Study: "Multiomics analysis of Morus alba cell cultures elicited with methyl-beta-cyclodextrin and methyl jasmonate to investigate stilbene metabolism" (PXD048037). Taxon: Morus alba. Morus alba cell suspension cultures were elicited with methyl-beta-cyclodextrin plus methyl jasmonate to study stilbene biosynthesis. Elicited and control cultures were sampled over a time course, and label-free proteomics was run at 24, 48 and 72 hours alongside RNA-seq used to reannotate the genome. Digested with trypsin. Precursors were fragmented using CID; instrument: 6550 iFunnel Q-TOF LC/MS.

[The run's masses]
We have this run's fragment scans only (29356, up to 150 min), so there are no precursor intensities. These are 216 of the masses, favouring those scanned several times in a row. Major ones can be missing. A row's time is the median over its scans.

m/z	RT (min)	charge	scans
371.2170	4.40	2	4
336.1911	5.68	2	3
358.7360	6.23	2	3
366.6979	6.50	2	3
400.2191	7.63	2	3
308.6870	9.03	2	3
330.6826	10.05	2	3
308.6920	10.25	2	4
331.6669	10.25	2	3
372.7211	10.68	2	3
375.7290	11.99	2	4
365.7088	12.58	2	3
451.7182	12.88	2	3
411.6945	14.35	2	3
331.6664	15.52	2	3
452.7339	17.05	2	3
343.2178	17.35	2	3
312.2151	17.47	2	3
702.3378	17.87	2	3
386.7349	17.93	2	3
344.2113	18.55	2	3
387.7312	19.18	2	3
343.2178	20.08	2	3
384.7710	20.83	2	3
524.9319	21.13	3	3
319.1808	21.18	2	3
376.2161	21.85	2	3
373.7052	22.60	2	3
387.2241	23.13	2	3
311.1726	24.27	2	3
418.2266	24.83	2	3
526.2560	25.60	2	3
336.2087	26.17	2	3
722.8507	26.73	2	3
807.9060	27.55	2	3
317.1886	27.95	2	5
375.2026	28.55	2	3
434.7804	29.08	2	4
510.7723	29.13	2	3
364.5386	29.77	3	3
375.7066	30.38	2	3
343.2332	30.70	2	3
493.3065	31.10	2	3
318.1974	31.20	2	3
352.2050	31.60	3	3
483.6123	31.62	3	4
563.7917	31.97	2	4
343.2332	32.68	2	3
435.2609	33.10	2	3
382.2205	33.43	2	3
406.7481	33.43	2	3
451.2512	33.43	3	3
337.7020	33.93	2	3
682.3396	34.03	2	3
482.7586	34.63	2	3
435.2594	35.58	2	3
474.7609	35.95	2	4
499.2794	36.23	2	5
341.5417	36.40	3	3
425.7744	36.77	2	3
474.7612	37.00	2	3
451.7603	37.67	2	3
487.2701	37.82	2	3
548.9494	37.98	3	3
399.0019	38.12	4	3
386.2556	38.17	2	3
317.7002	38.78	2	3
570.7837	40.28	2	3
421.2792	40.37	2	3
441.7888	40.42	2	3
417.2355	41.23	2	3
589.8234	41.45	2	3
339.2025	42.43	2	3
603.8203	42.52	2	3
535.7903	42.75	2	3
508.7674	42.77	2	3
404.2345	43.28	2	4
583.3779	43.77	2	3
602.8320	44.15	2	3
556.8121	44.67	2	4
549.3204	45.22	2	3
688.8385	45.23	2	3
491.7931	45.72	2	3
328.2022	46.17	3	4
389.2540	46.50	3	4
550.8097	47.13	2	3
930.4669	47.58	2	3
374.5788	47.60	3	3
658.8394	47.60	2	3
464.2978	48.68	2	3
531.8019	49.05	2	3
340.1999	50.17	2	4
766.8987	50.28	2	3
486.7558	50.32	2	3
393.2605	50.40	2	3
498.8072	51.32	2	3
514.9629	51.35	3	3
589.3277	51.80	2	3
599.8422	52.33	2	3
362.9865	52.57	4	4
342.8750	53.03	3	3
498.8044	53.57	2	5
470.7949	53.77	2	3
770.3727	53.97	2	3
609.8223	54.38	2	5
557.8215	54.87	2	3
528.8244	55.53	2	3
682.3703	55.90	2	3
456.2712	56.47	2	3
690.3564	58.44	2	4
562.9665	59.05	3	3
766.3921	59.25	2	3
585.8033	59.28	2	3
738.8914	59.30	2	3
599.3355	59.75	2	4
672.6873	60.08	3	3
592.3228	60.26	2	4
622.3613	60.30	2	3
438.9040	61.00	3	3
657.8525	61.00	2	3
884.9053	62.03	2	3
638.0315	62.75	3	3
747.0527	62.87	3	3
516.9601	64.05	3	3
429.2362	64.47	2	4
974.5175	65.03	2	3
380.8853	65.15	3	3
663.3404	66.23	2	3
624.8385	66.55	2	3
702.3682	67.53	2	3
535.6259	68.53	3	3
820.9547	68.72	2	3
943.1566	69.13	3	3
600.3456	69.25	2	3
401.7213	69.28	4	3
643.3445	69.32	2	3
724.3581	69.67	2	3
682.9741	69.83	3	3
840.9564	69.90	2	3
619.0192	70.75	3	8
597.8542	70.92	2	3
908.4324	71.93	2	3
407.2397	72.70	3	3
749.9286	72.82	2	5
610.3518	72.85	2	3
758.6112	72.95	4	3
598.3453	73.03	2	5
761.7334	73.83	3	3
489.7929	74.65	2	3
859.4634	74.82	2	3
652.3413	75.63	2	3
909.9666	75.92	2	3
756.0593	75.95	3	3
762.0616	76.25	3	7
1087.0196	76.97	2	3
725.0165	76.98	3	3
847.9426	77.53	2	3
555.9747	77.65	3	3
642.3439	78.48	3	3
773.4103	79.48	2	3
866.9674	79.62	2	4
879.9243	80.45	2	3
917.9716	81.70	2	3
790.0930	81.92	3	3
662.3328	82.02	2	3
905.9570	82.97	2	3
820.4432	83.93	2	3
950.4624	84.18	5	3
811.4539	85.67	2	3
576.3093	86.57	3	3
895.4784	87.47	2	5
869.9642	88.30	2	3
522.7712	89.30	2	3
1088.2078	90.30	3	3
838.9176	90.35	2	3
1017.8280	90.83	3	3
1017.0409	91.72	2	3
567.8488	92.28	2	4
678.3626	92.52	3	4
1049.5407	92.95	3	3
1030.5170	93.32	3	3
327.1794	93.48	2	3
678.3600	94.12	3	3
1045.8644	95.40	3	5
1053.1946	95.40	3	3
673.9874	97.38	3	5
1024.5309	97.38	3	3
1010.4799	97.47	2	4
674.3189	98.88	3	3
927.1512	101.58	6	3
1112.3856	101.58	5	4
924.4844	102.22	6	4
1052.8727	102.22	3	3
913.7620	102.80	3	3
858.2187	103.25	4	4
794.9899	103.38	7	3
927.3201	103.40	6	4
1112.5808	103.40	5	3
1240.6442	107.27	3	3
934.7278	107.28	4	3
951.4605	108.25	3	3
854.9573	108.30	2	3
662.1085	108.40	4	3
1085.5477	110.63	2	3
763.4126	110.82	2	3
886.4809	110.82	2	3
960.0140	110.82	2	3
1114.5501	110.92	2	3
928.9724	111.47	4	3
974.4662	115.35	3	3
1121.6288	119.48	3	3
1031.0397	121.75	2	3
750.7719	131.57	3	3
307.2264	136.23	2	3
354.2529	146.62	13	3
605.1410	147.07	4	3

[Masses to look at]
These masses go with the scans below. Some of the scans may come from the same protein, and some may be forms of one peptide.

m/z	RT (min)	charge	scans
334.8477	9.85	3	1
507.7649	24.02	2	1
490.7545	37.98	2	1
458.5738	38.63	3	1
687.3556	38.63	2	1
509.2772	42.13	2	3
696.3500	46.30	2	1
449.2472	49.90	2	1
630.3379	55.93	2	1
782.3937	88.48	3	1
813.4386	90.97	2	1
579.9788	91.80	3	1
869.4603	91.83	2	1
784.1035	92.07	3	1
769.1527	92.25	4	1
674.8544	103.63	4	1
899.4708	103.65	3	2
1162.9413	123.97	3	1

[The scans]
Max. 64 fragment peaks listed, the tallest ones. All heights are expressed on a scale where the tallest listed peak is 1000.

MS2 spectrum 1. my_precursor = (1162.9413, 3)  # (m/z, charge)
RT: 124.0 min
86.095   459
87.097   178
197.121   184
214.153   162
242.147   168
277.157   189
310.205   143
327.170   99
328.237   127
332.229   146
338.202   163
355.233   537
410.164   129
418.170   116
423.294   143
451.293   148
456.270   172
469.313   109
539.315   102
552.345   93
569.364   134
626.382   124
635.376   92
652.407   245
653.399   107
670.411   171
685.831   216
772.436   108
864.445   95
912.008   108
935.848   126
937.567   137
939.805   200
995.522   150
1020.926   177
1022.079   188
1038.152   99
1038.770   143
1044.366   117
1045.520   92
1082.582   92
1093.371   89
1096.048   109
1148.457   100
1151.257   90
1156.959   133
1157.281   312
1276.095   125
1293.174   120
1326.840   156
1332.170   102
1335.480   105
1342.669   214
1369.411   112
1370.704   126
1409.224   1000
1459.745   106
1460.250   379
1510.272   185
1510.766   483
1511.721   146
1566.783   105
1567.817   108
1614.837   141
Peptide call: QLLLTTPGLGEYISGAILFEETLYQSTTDGKK, 0.90
Protein: Fructose-bisphosphate aldolase (L484_025843, W9R2N5, Morus notabilis)
Peak identities:
- 86.10: immonium L/I
- 214.15: a2
- 242.15: b2
- 332.23: y3
- 338.20: b3-17
- 355.23: b3
- 451.29: b4-17
- 552.35: b5-17
- 569.36: b5
- 652.41: b6-18
- 653.40: b6-17
- 670.41: b6
- 685.83: y12(2+)
- 864.45: y8
- 937.57: b9
- 1156.96: prec-18(3+)
- 1157.28: prec-17(3+)
- 1332.17: y24(2+)
- 1370.70: y12
- 1409.22: y26(2+)
- 1459.75: y27(2+)
- 1510.27: y28(2+)
- 1510.77: y28(2+) isotope
- 1566.78: y29(2+)
- 1614.84: y30-17(2+)

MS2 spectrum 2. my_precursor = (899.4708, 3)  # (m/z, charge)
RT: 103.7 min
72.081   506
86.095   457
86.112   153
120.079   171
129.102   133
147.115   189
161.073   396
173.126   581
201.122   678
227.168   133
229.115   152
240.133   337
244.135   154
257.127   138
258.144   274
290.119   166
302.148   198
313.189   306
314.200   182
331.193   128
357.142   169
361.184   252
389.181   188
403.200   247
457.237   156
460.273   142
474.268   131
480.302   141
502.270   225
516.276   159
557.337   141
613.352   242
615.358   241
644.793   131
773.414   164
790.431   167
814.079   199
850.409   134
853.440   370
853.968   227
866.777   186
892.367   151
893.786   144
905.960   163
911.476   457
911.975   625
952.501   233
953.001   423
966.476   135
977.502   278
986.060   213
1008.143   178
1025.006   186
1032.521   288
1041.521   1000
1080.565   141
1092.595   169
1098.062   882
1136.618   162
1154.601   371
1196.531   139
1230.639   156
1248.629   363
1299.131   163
Peptide call: VTGMLLEMDQTEVLHLLESPEALK, 0.99
Protein: Polyadenylate-binding protein (L484_027495, W9RY32, Morus notabilis)
Peak identities:
- 72.08: immonium V
- 86.10: immonium L/I
- 129.10: y1-18
- 147.12: y1
- 173.13: a2
- 201.12: b2
- 240.13: b3-18
- 258.14: b3
- 389.18: b4
- 403.20: int TGML
- 460.27: y4
- 502.27: b5
- 557.34: y5
- 615.36: b6
- 773.41: y7
- 853.97: y15(2+)
- 893.79: prec-17(3+)
- 905.96: b16(2+)
- 911.48: y16(2+)
- 911.98: y16(2+) isotope
- 1032.52: y18-18(2+)
- 1041.52: y18(2+)
- 1098.06: y19(2+)
- 1136.62: y10
- 1154.60: y20(2+)
- 1248.63: y22(2+)

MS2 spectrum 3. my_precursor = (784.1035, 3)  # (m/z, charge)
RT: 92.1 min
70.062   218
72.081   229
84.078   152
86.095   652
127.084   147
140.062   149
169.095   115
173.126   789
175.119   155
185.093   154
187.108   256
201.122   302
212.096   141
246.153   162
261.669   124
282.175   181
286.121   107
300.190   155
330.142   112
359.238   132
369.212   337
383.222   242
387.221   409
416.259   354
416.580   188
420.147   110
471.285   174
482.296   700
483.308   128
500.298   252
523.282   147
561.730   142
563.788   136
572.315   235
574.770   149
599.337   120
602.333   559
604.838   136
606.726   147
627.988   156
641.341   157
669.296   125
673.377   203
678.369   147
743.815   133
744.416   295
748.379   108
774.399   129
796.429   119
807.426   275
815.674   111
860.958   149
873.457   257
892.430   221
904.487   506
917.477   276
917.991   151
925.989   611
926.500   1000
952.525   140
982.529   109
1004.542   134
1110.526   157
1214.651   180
Peptide call: TVVSIPNGPSALAVK[Carbamyl]EAAWGLAR, 0.85
Protein: Fructose-bisphosphate aldolase (L484_025843, W9R2N5, Morus notabilis)
Peak identities:
- 70.06: immonium P
- 72.08: immonium V
- 86.10: immonium L/I
- 169.10: int VS-18
- 173.13: a2
- 175.12: y1
- 185.09: int PS
- 187.11: int VS
- 201.12: b2
- 246.15: y2
- 282.18: b3-18
- 300.19: b3
- 359.24: y3
- 369.21: b4-18
- 387.22: b4
- 416.26: y4
- 482.30: b5-18
- 500.30: b5
- 572.32: y10(2+)
- 602.33: y5
- 673.38: y6
- 744.42: y7
- 873.46: y8
- 917.48: y18-17(2+)
- 925.99: y18(2+)
- 952.53: b10
- 982.53: y19(2+)
- 1214.65: y11

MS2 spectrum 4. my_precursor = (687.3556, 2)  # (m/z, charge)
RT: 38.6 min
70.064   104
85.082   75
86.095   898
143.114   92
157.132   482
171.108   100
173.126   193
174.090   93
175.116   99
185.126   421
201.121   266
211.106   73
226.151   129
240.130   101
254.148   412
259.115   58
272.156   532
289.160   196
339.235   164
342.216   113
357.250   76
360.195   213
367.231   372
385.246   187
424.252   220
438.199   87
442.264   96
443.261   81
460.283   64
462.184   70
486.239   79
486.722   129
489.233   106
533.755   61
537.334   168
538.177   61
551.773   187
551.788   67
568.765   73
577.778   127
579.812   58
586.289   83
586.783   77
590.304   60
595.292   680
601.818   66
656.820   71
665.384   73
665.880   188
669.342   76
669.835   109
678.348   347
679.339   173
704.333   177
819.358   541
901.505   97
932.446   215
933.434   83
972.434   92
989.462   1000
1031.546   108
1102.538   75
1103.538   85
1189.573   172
Peptide call: LASIGLDNTEANR, 0.98
Protein: Fructose-bisphosphate aldolase (L484_025843, W9R2N5, Morus notabilis)
Peak identities:
- 86.10: immonium L/I
- 157.13: a2
- 173.13: int SI-28
- 175.12: y1
- 185.13: b2
- 201.12: int SI
- 254.15: b3-18
- 272.16: b3
- 289.16: y2
- 357.25: a4
- 360.20: y3
- 367.23: b4-18
- 385.25: b4
- 424.25: b5-18
- 442.26: b5
- 486.24: y9-18(2+)
- 486.72: y9-17(2+)
- 489.23: y4
- 537.33: b6-18
- 551.77: y10(2+)
- 586.29: y11-18(2+)
- 586.78: y11-17(2+)
- 595.29: y11(2+)
- 678.35: prec-18(2+)
- 704.33: y6
- 819.36: y7
- 932.45: y8
- 972.43: y9-17
- 989.46: y9
- 1102.54: y10
- 1103.54: y10 isotope
- 1189.57: y11

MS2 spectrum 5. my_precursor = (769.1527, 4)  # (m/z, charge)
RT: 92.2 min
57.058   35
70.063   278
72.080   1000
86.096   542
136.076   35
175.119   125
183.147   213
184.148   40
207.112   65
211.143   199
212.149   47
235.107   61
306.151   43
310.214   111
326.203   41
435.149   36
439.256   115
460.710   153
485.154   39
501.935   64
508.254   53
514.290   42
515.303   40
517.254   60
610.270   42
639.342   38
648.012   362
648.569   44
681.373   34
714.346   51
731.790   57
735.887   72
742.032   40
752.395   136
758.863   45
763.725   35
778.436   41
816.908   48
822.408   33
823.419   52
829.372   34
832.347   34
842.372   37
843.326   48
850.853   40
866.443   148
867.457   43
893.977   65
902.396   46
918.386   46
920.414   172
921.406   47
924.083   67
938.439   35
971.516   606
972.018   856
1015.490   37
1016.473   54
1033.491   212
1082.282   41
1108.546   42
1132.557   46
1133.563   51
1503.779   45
Peptide call: YAAISQDNGLVPIVEPEILLDGDHPIER, 0.90
Protein: Fructose-bisphosphate aldolase (L484_025843, W9R2N5, Morus notabilis)
Peak identities:
- 70.06: immonium P
- 72.08: immonium V
- 86.10: immonium L/I
- 136.08: immonium Y
- 175.12: y1
- 183.15: int PI-28
- 207.11: a2
- 211.14: int PI
- 235.11: b2
- 306.15: b3
- 310.21: int LVP
- 439.26: int PIVE
- 460.71: y8-18(2+)
- 501.94: y13(3+)
- 514.29: y4
- 517.25: y9-18(2+)
- 639.34: y11(2+)
- 648.01: y17(3+)
- 752.40: y13(2+)
- 816.91: y14(2+)
- 823.42: y7
- 866.44: y15(2+)
- 902.40: b9-18
- 920.41: b9
- 921.41: y8-17
- 938.44: y8
- 971.52: y17(2+)
- 972.02: y17(2+) isotope
- 1015.49: b10-18
- 1016.47: b10-17
- 1033.49: b10
- 1132.56: b11
- 1133.56: b11 isotope
- 1503.78: y13

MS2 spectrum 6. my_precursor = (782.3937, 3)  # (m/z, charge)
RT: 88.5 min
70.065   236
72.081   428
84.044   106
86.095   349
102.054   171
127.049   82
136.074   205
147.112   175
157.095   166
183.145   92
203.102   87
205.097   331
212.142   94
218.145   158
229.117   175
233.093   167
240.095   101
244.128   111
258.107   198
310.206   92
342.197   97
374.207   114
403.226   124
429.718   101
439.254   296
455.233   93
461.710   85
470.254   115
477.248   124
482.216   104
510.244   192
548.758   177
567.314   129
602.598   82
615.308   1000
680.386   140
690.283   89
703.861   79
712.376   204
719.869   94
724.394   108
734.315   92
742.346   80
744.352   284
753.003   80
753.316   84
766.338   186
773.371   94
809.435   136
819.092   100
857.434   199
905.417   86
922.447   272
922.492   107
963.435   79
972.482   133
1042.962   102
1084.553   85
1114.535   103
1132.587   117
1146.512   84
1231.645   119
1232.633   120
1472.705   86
Peptide call: TMLGENLYPLVEQLEPDNAAK, 0.90
Protein: Polyadenylate-binding protein (L484_027495, W9RY32, Morus notabilis)
Peak identities:
- 70.07: immonium P
- 72.08: immonium V
- 84.04: immonium E-18
- 86.10: immonium L/I
- 102.05: immonium E
- 136.07: immonium Y
- 147.11: y1
- 205.10: a2
- 229.12: int VE
- 233.09: b2
- 258.11: int EQ
- 374.21: int LYP
- 403.23: y4
- 439.25: int PLVE
- 548.76: y10-18(2+)
- 567.31: int PLVEQ
- 615.31: y6
- 703.86: y13-17(2+)
- 712.38: y13(2+)
- 742.35: b7-17
- 744.35: y7
- 857.43: y8
- 905.42: b8-17
- 922.45: b8
- 1114.54: y10
- 1132.59: b10
- 1231.65: b11

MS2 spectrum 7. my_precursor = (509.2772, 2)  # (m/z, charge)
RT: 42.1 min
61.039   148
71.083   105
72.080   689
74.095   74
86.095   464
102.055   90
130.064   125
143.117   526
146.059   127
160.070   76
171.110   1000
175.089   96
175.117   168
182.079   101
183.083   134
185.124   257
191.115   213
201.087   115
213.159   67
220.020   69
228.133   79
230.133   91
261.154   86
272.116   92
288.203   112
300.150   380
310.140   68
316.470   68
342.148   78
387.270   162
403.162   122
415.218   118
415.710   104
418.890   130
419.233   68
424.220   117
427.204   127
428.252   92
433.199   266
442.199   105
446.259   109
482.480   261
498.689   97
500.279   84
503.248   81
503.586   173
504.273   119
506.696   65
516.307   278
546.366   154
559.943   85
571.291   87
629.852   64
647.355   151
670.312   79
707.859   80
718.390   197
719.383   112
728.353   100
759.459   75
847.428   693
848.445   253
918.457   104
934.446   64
Peptide call: VAEAMEVLR, 0.90
Protein: Polyadenylate-binding protein (L484_027495, W9RY32, Morus notabilis)
Peak identities:
- 72.08: immonium V
- 86.10: immonium L/I
- 102.06: immonium E
- 143.12: a2
- 171.11: b2
- 175.12: y1
- 201.09: int AE
- 213.16: int VL
- 288.20: y2
- 300.15: b3
- 387.27: y3
- 403.16: int AEAM
- 415.22: y7-18(2+)
- 415.71: y7-17(2+)
- 424.22: y7(2+)
- 516.31: y4
- 647.36: y5
- 718.39: y6
- 847.43: y7
- 918.46: y8

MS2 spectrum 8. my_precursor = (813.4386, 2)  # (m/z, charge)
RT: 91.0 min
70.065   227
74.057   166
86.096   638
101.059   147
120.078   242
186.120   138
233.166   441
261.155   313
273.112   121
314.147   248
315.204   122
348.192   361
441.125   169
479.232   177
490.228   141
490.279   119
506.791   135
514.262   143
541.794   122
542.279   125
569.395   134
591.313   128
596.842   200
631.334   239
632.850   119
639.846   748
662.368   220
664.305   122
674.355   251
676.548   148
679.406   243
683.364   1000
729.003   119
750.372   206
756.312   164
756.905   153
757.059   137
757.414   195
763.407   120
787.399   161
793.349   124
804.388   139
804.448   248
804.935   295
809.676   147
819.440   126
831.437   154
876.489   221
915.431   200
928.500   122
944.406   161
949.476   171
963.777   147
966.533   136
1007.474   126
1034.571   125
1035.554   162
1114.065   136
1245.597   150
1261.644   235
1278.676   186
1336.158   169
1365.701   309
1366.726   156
Peptide call: LFSPFGTITSAVVMR, 0.99
Protein: Polyadenylate-binding protein (L484_002728, W9QI86, Morus notabilis)
Peak identities:
- 70.07: immonium P
- 86.10: immonium L/I
- 120.08: immonium F
- 233.17: a2
- 261.16: b2
- 348.19: b3
- 591.31: y11(2+)
- 631.33: b6-18
- 639.85: y12(2+)
- 662.37: y6
- 674.36: y13-18(2+)
- 683.36: y13(2+)
- 750.37: b7
- 756.91: y14(2+)
- 757.41: y14(2+) isotope
- 763.41: y7
- 804.45: prec-18(2+)
- 804.94: prec-17(2+)
- 876.49: y8
- 1034.57: y10
- 1261.64: y12-17
- 1278.68: y12
- 1365.70: y13

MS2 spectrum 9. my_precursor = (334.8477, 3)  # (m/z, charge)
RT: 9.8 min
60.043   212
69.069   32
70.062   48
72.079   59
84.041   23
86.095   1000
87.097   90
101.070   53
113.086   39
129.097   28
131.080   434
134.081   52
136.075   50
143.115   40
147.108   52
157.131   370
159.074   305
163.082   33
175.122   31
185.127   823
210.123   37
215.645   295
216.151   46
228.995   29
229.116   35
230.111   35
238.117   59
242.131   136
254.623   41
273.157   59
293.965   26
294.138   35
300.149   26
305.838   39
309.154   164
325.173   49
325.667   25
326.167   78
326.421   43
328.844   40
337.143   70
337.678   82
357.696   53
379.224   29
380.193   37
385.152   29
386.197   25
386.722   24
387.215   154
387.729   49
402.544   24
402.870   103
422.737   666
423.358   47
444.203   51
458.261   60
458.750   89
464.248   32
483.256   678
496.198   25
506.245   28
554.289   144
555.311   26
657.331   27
Peptide call: SAAVEDVRR, 0.99
Protein: 2-keto-3-deoxy-L-rhamnonate aldolase (L484_001702, W9QTL7, Morus notabilis)
Peak identities:
- 60.04: a1
- 72.08: immonium V
- 131.08: a2
- 159.07: b2
- 175.12: y1
- 215.65: y3(2+)
- 230.11: b3
- 273.16: y4(2+)
- 300.15: int AVE
- 305.84: y8(3+)
- 328.84: prec-18(3+)
- 337.68: y5(2+)
- 387.22: y6(2+)
- 422.74: y7(2+)
- 458.26: y8(2+)
- 657.33: y5-17

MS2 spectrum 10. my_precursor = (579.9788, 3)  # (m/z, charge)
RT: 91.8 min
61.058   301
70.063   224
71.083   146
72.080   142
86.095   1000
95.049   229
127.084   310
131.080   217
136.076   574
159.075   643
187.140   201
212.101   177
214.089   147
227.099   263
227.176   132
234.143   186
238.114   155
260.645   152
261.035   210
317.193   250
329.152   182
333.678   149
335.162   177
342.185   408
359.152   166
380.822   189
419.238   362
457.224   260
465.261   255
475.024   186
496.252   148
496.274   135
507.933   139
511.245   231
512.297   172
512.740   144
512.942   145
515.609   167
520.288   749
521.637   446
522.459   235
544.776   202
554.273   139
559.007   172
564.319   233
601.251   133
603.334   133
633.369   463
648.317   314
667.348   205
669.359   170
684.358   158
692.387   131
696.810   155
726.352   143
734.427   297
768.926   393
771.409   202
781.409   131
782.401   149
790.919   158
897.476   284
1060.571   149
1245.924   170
Peptide call: ASPETIAK[Carbamyl]YTLTMLR, 0.80; or [Carbamyl]-ASPETIAKYTLTMLR, 0.05
The peaks do not settle the modification site.
Protein: Fructose-bisphosphate aldolase (L484_025843, W9R2N5, Morus notabilis)
Peak identities for the first candidate:
- 70.06: immonium P
- 86.10: immonium L/I
- 131.08: a2
- 136.08: immonium Y
- 159.08: b2
- 238.11: b3-18
- 260.65: y4(2+)
- 317.19: y5(2+)
- 419.24: y3
- 520.29: y4
- 544.78: b10-17(2+)
- 633.37: y5
- 734.43: y6
- 781.41: y13-18(2+)
- 782.40: b14(2+)
- 897.48: y7

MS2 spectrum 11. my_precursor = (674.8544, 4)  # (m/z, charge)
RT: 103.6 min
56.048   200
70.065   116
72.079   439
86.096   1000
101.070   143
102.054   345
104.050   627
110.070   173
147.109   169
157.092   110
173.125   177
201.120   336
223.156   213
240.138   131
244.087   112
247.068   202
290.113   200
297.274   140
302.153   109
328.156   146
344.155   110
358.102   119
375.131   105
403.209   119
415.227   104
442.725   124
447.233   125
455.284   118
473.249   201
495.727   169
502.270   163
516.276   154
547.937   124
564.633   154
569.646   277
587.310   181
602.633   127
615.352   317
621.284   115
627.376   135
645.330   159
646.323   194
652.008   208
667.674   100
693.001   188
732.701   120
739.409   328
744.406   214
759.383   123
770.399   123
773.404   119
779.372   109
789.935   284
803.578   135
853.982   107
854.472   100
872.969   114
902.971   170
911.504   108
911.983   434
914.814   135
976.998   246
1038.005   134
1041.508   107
Same neutral mass as scan 2, in a different charge state and at about the same time. Shared peaks include scan 2's b2, b5, b6, y7, y15(2+) and y18(2+).
Peptide call: VTGMLLEMDQTEVLHLLESPEALK, 0.90
Protein: Polyadenylate-binding protein (L484_027495, W9RY32, Morus notabilis)
Peak identities:
- 70.07: immonium P
- 72.08: immonium V
- 86.10: immonium L/I
- 101.07: immonium Q
- 102.05: immonium E
- 104.05: immonium M
- 110.07: immonium H
- 173.13: a2
- 201.12: b2
- 240.14: b3-18
- 290.11: int TGM
- 302.15: int GML
- 375.13: int MDQ
- 502.27: b5
- 569.65: y15(3+)
- 615.35: b6
- 739.41: y13(2+)
- 744.41: b7
- 773.40: y7
- 789.94: y14(2+)
- 853.98: y15(2+)
- 902.97: y16-17(2+)
- 977.00: y17(2+)
- 1041.51: y18(2+)

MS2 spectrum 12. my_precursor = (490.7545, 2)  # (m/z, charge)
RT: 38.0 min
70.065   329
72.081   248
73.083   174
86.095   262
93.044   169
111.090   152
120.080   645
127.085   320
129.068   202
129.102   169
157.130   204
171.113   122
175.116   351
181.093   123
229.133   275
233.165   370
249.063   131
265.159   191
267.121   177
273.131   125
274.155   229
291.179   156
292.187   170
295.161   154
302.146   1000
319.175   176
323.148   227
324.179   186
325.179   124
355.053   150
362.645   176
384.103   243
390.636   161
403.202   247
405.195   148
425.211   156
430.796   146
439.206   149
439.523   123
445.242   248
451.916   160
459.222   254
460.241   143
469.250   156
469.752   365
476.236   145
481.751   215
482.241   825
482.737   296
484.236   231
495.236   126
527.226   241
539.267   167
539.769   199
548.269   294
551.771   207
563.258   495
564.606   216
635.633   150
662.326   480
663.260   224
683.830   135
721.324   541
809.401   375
Peptide call: K[Carbamyl]FVDC[Carbamidomethyl]LR, 0.90
Protein: Fructose-bisphosphate aldolase (L484_025843, W9R2N5, Morus notabilis)
Peak identities:
- 72.08: immonium V
- 86.10: immonium L/I
- 120.08: immonium F
- 175.12: y1
- 273.13: y4-18(2+)
- 291.18: a2
- 302.15: b2-17
- 319.18: b2
- 323.15: y5-17(2+)
- 405.20: y6(2+)
- 481.75: prec-18(2+)
- 482.24: prec-17(2+)
- 563.26: y4
- 662.33: y5
- 809.40: y6

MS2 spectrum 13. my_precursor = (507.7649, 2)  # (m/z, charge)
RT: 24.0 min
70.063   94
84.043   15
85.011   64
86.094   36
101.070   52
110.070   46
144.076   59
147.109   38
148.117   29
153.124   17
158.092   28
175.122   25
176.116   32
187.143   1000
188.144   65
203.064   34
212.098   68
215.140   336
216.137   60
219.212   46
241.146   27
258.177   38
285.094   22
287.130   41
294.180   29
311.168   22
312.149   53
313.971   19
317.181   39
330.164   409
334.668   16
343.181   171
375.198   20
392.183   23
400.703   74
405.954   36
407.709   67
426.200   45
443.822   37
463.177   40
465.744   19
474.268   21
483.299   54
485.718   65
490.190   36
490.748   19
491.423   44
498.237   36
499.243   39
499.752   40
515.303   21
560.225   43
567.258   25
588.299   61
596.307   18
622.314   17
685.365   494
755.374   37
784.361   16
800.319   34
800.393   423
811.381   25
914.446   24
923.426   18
Peptide call: TLDPNVAER, 0.99
Protein: protein-disulfide reductase (L484_027762, W9S1Q2, Morus notabilis)
Peak identities:
- 70.06: immonium P
- 86.09: immonium L/I
- 158.09: y1-17
- 175.12: y1
- 187.14: a2
- 215.14: b2
- 287.13: y2-17
- 330.16: b3
- 334.67: y6-17(2+)
- 343.18: y6(2+)
- 375.20: y3
- 392.18: y7-17(2+)
- 400.70: y7(2+)
- 426.20: int DPNV
- 474.27: y4
- 499.24: prec-17(2+)
- 588.30: y5
- 622.31: b6-18
- 685.37: y6
- 800.39: y7

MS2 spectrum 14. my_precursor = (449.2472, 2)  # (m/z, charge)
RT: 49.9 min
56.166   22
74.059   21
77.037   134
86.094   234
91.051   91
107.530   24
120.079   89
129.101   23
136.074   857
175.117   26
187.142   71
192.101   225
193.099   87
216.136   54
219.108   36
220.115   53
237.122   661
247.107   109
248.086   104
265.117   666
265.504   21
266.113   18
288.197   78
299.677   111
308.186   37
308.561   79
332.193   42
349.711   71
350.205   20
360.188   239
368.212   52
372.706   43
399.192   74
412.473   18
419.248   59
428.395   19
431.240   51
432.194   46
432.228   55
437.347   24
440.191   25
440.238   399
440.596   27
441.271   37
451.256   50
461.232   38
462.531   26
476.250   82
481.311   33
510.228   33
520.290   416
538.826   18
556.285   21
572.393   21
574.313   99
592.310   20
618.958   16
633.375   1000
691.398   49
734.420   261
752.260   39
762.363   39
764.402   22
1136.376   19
Peptide call: YTLTMLR, 0.99
Protein: Fructose-bisphosphate aldolase (L484_025843, W9R2N5, Morus notabilis)
Peak identities:
- 74.06: immonium T
- 86.09: immonium L/I
- 136.07: immonium Y
- 175.12: y1
- 237.12: a2
- 247.11: b2-18
- 265.12: b2
- 288.20: y2
- 308.19: y5-18(2+)
- 350.21: a3
- 360.19: b3-18
- 419.25: y3
- 440.24: prec-18(2+)
- 461.23: b4-18
- 520.29: y4
- 633.38: y5
- 734.42: y6

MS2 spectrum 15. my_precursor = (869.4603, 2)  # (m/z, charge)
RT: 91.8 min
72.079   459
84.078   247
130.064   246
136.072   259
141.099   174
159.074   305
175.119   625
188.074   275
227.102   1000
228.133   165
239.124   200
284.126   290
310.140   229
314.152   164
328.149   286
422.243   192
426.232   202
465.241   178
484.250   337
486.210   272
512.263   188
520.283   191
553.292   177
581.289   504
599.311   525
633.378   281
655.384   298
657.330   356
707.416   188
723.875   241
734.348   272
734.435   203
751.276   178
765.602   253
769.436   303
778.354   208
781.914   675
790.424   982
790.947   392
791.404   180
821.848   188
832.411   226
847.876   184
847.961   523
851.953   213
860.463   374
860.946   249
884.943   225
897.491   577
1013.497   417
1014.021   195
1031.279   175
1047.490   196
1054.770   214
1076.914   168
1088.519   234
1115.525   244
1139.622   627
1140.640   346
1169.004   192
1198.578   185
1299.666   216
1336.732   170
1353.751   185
Relative to scan 14, this peptide measures about 840.43 Da heavier. Recurring here: that scan's y1, y4, y5 and y6.
Peptide call: ASPETIAK[Carbamyl]YTLTMLR, 0.90
Protein: Fructose-bisphosphate aldolase (L484_025843, W9R2N5, Morus notabilis)
Peak identities:
- 159.07: b2
- 175.12: y1
- 228.13: a3
- 310.14: int PET-18
- 328.15: int PET
- 486.21: b5
- 520.28: y4
- 581.29: b6-18
- 599.31: b6
- 633.38: y5
- 734.44: y6
- 781.91: y13-17(2+)
- 790.42: y13(2+)
- 860.46: prec-18(2+)
- 860.95: prec-17(2+)
- 897.49: y7
- 1088.52: b10-17
- 1139.62: y9
- 1336.73: y11-17
- 1353.75: y11

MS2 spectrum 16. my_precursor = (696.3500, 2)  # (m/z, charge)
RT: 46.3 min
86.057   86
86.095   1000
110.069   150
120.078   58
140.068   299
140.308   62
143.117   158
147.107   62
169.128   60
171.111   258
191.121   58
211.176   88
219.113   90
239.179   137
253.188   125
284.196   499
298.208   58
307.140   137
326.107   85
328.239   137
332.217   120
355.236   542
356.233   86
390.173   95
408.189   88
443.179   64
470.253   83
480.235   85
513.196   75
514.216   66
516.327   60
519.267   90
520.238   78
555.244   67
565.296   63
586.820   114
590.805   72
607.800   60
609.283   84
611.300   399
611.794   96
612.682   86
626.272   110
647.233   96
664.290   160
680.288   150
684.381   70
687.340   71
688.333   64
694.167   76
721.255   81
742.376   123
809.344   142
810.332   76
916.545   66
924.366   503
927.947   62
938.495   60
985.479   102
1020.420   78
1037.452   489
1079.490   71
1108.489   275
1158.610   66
Peptide call: GILAIDESNATCGK, 0.99
Protein: Fructose-bisphosphate aldolase (L484_025843, W9R2N5, Morus notabilis)
Peak identities:
- 86.10: immonium L/I
- 143.12: a2
- 171.11: b2
- 284.20: b3
- 307.14: y3
- 355.24: b4
- 408.19: y4
- 611.30: y12(2+)
- 687.34: prec-18(2+)
- 809.34: y8
- 924.37: y9
- 1020.42: y10-17
- 1037.45: y10
- 1108.49: y11

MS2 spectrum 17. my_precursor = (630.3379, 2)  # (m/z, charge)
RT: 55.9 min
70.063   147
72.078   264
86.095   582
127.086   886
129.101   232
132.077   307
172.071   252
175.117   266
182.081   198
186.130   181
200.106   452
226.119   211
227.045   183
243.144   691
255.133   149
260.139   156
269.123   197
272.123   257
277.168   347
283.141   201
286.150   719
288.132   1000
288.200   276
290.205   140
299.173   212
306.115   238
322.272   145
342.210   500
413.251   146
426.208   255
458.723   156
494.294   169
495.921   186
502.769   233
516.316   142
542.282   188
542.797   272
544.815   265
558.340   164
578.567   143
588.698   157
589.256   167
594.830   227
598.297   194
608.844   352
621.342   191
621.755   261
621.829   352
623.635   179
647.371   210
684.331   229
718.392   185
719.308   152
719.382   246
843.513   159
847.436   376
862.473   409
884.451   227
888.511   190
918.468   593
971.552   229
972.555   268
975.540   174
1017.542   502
Against scan 7, this peptide measures about 242.12 Da heavier. Shared peaks include scan 7's y1, y2, y4, y6, y7 and y8.
Peptide call: AK[Carbamyl]VAEAMEVLR, 0.80; or [Carbamyl]-AKVAEAMEVLR, 0.10
The peaks do not settle the modification site.
Protein: Polyadenylate-binding protein (L484_027495, W9RY32, Morus notabilis)
Peak identities for the first candidate:
- 72.08: immonium V
- 86.10: immonium L/I
- 175.12: y1
- 226.12: b2-17
- 243.14: b2
- 272.12: int AEA
- 288.20: y2
- 342.21: b3
- 413.25: b4
- 516.32: y4
- 594.83: y10(2+)
- 621.34: prec-18(2+)
- 621.83: prec-17(2+)
- 718.39: y6
- 847.44: y7
- 918.47: y8
- 1017.54: y9

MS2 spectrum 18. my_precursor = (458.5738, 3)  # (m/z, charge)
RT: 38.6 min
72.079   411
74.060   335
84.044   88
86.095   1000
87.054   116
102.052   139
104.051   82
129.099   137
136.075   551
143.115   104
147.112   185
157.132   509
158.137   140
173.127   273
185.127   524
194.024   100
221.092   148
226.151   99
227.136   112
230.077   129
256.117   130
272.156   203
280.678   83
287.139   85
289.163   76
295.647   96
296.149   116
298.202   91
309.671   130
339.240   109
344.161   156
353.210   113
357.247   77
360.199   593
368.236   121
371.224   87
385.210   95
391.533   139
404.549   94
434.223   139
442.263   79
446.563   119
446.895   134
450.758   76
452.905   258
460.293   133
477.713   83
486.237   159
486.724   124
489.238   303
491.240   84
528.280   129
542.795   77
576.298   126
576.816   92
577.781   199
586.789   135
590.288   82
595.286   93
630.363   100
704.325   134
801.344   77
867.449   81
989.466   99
The same neutral mass as scan 4, in a different charge state and at about the same time. Recurring here: that scan's b3, b5, y2, y3, y4, y6, y9 and y11(2+).
Peptide call: LASIGLDNTEANR, 0.99
Protein: Fructose-bisphosphate aldolase (L484_025843, W9R2N5, Morus notabilis)
Peak identities:
- 74.06: immonium T
- 84.04: immonium E-18
- 86.10: immonium L/I
- 87.05: immonium N
- 157.13: a2
- 158.14: a2 isotope
- 185.13: b2
- 230.08: int DN
- 272.16: b3
- 287.14: y5-17(2+)
- 289.16: y2
- 295.65: y5(2+)
- 344.16: y6-17(2+)
- 360.20: y3
- 371.22: int SIGL
- 442.26: b5
- 452.91: prec-17(3+)
- 486.24: y9-18(2+)
- 486.72: y9-17(2+)
- 489.24: y4
- 586.79: y11-17(2+)
- 590.29: y5
- 595.29: y11(2+)
- 704.33: y6
- 801.34: y7-18
- 867.45: b9-18
- 989.47: y9

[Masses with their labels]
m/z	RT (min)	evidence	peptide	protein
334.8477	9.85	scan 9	SAAVEDVRR	2-keto-3-deoxy-L-rhamnonate aldolase (W9QTL7)
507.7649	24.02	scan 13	TLDPNVAER	protein-disulfide reductase (W9S1Q2)
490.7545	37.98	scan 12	K[Carbamyl]FVDC[Carbamidomethyl]LR	Fructose-bisphosphate aldolase (W9R2N5)
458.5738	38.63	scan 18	LASIGLDNTEANR	Fructose-bisphosphate aldolase (W9R2N5)
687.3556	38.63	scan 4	LASIGLDNTEANR	Fructose-bisphosphate aldolase (W9R2N5)
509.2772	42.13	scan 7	VAEAMEVLR	Polyadenylate-binding protein (W9RY32)
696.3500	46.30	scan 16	GILAIDESNATCGK	Fructose-bisphosphate aldolase (W9R2N5)
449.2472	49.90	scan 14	YTLTMLR	Fructose-bisphosphate aldolase (W9R2N5)
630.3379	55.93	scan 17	AK[Carbamyl]VAEAMEVLR (site uncertain)	Polyadenylate-binding protein (W9RY32)
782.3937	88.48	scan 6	TMLGENLYPLVEQLEPDNAAK	Polyadenylate-binding protein (W9RY32)
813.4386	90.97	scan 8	LFSPFGTITSAVVMR	Polyadenylate-binding protein (W9QI86)
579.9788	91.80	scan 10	ASPETIAK[Carbamyl]YTLTMLR (site uncertain)	Fructose-bisphosphate aldolase (W9R2N5)
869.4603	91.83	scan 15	ASPETIAK[Carbamyl]YTLTMLR	Fructose-bisphosphate aldolase (W9R2N5)
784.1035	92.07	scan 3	TVVSIPNGPSALAVK[Carbamyl]EAAWGLAR	Fructose-bisphosphate aldolase (W9R2N5)
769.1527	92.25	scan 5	YAAISQDNGLVPIVEPEILLDGDHPIER	Fructose-bisphosphate aldolase (W9R2N5)
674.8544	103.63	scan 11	VTGMLLEMDQTEVLHLLESPEALK	Polyadenylate-binding protein (W9RY32)
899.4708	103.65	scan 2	VTGMLLEMDQTEVLHLLESPEALK	Polyadenylate-binding protein (W9RY32)
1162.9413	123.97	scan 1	QLLLTTPGLGEYISGAILFEETLYQSTTDGKK	Fructose-bisphosphate aldolase (W9R2N5)

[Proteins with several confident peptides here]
- Scans 1, 3, 4, 5, 10, 12, 14, 15, 16 and 18: 8 peptides of Fructose-bisphosphate aldolase (L484_025843, W9R2N5, Morus notabilis). These scans cover residues 60-73, 75-87, 92-129, 180-230 and 273-287 of its 390 residues.
- Scans 2, 6, 7, 11 and 17: 4 peptides of Polyadenylate-binding protein (L484_027495, W9RY32, Morus notabilis). These scans cover residues 570-625 of its 651 residues.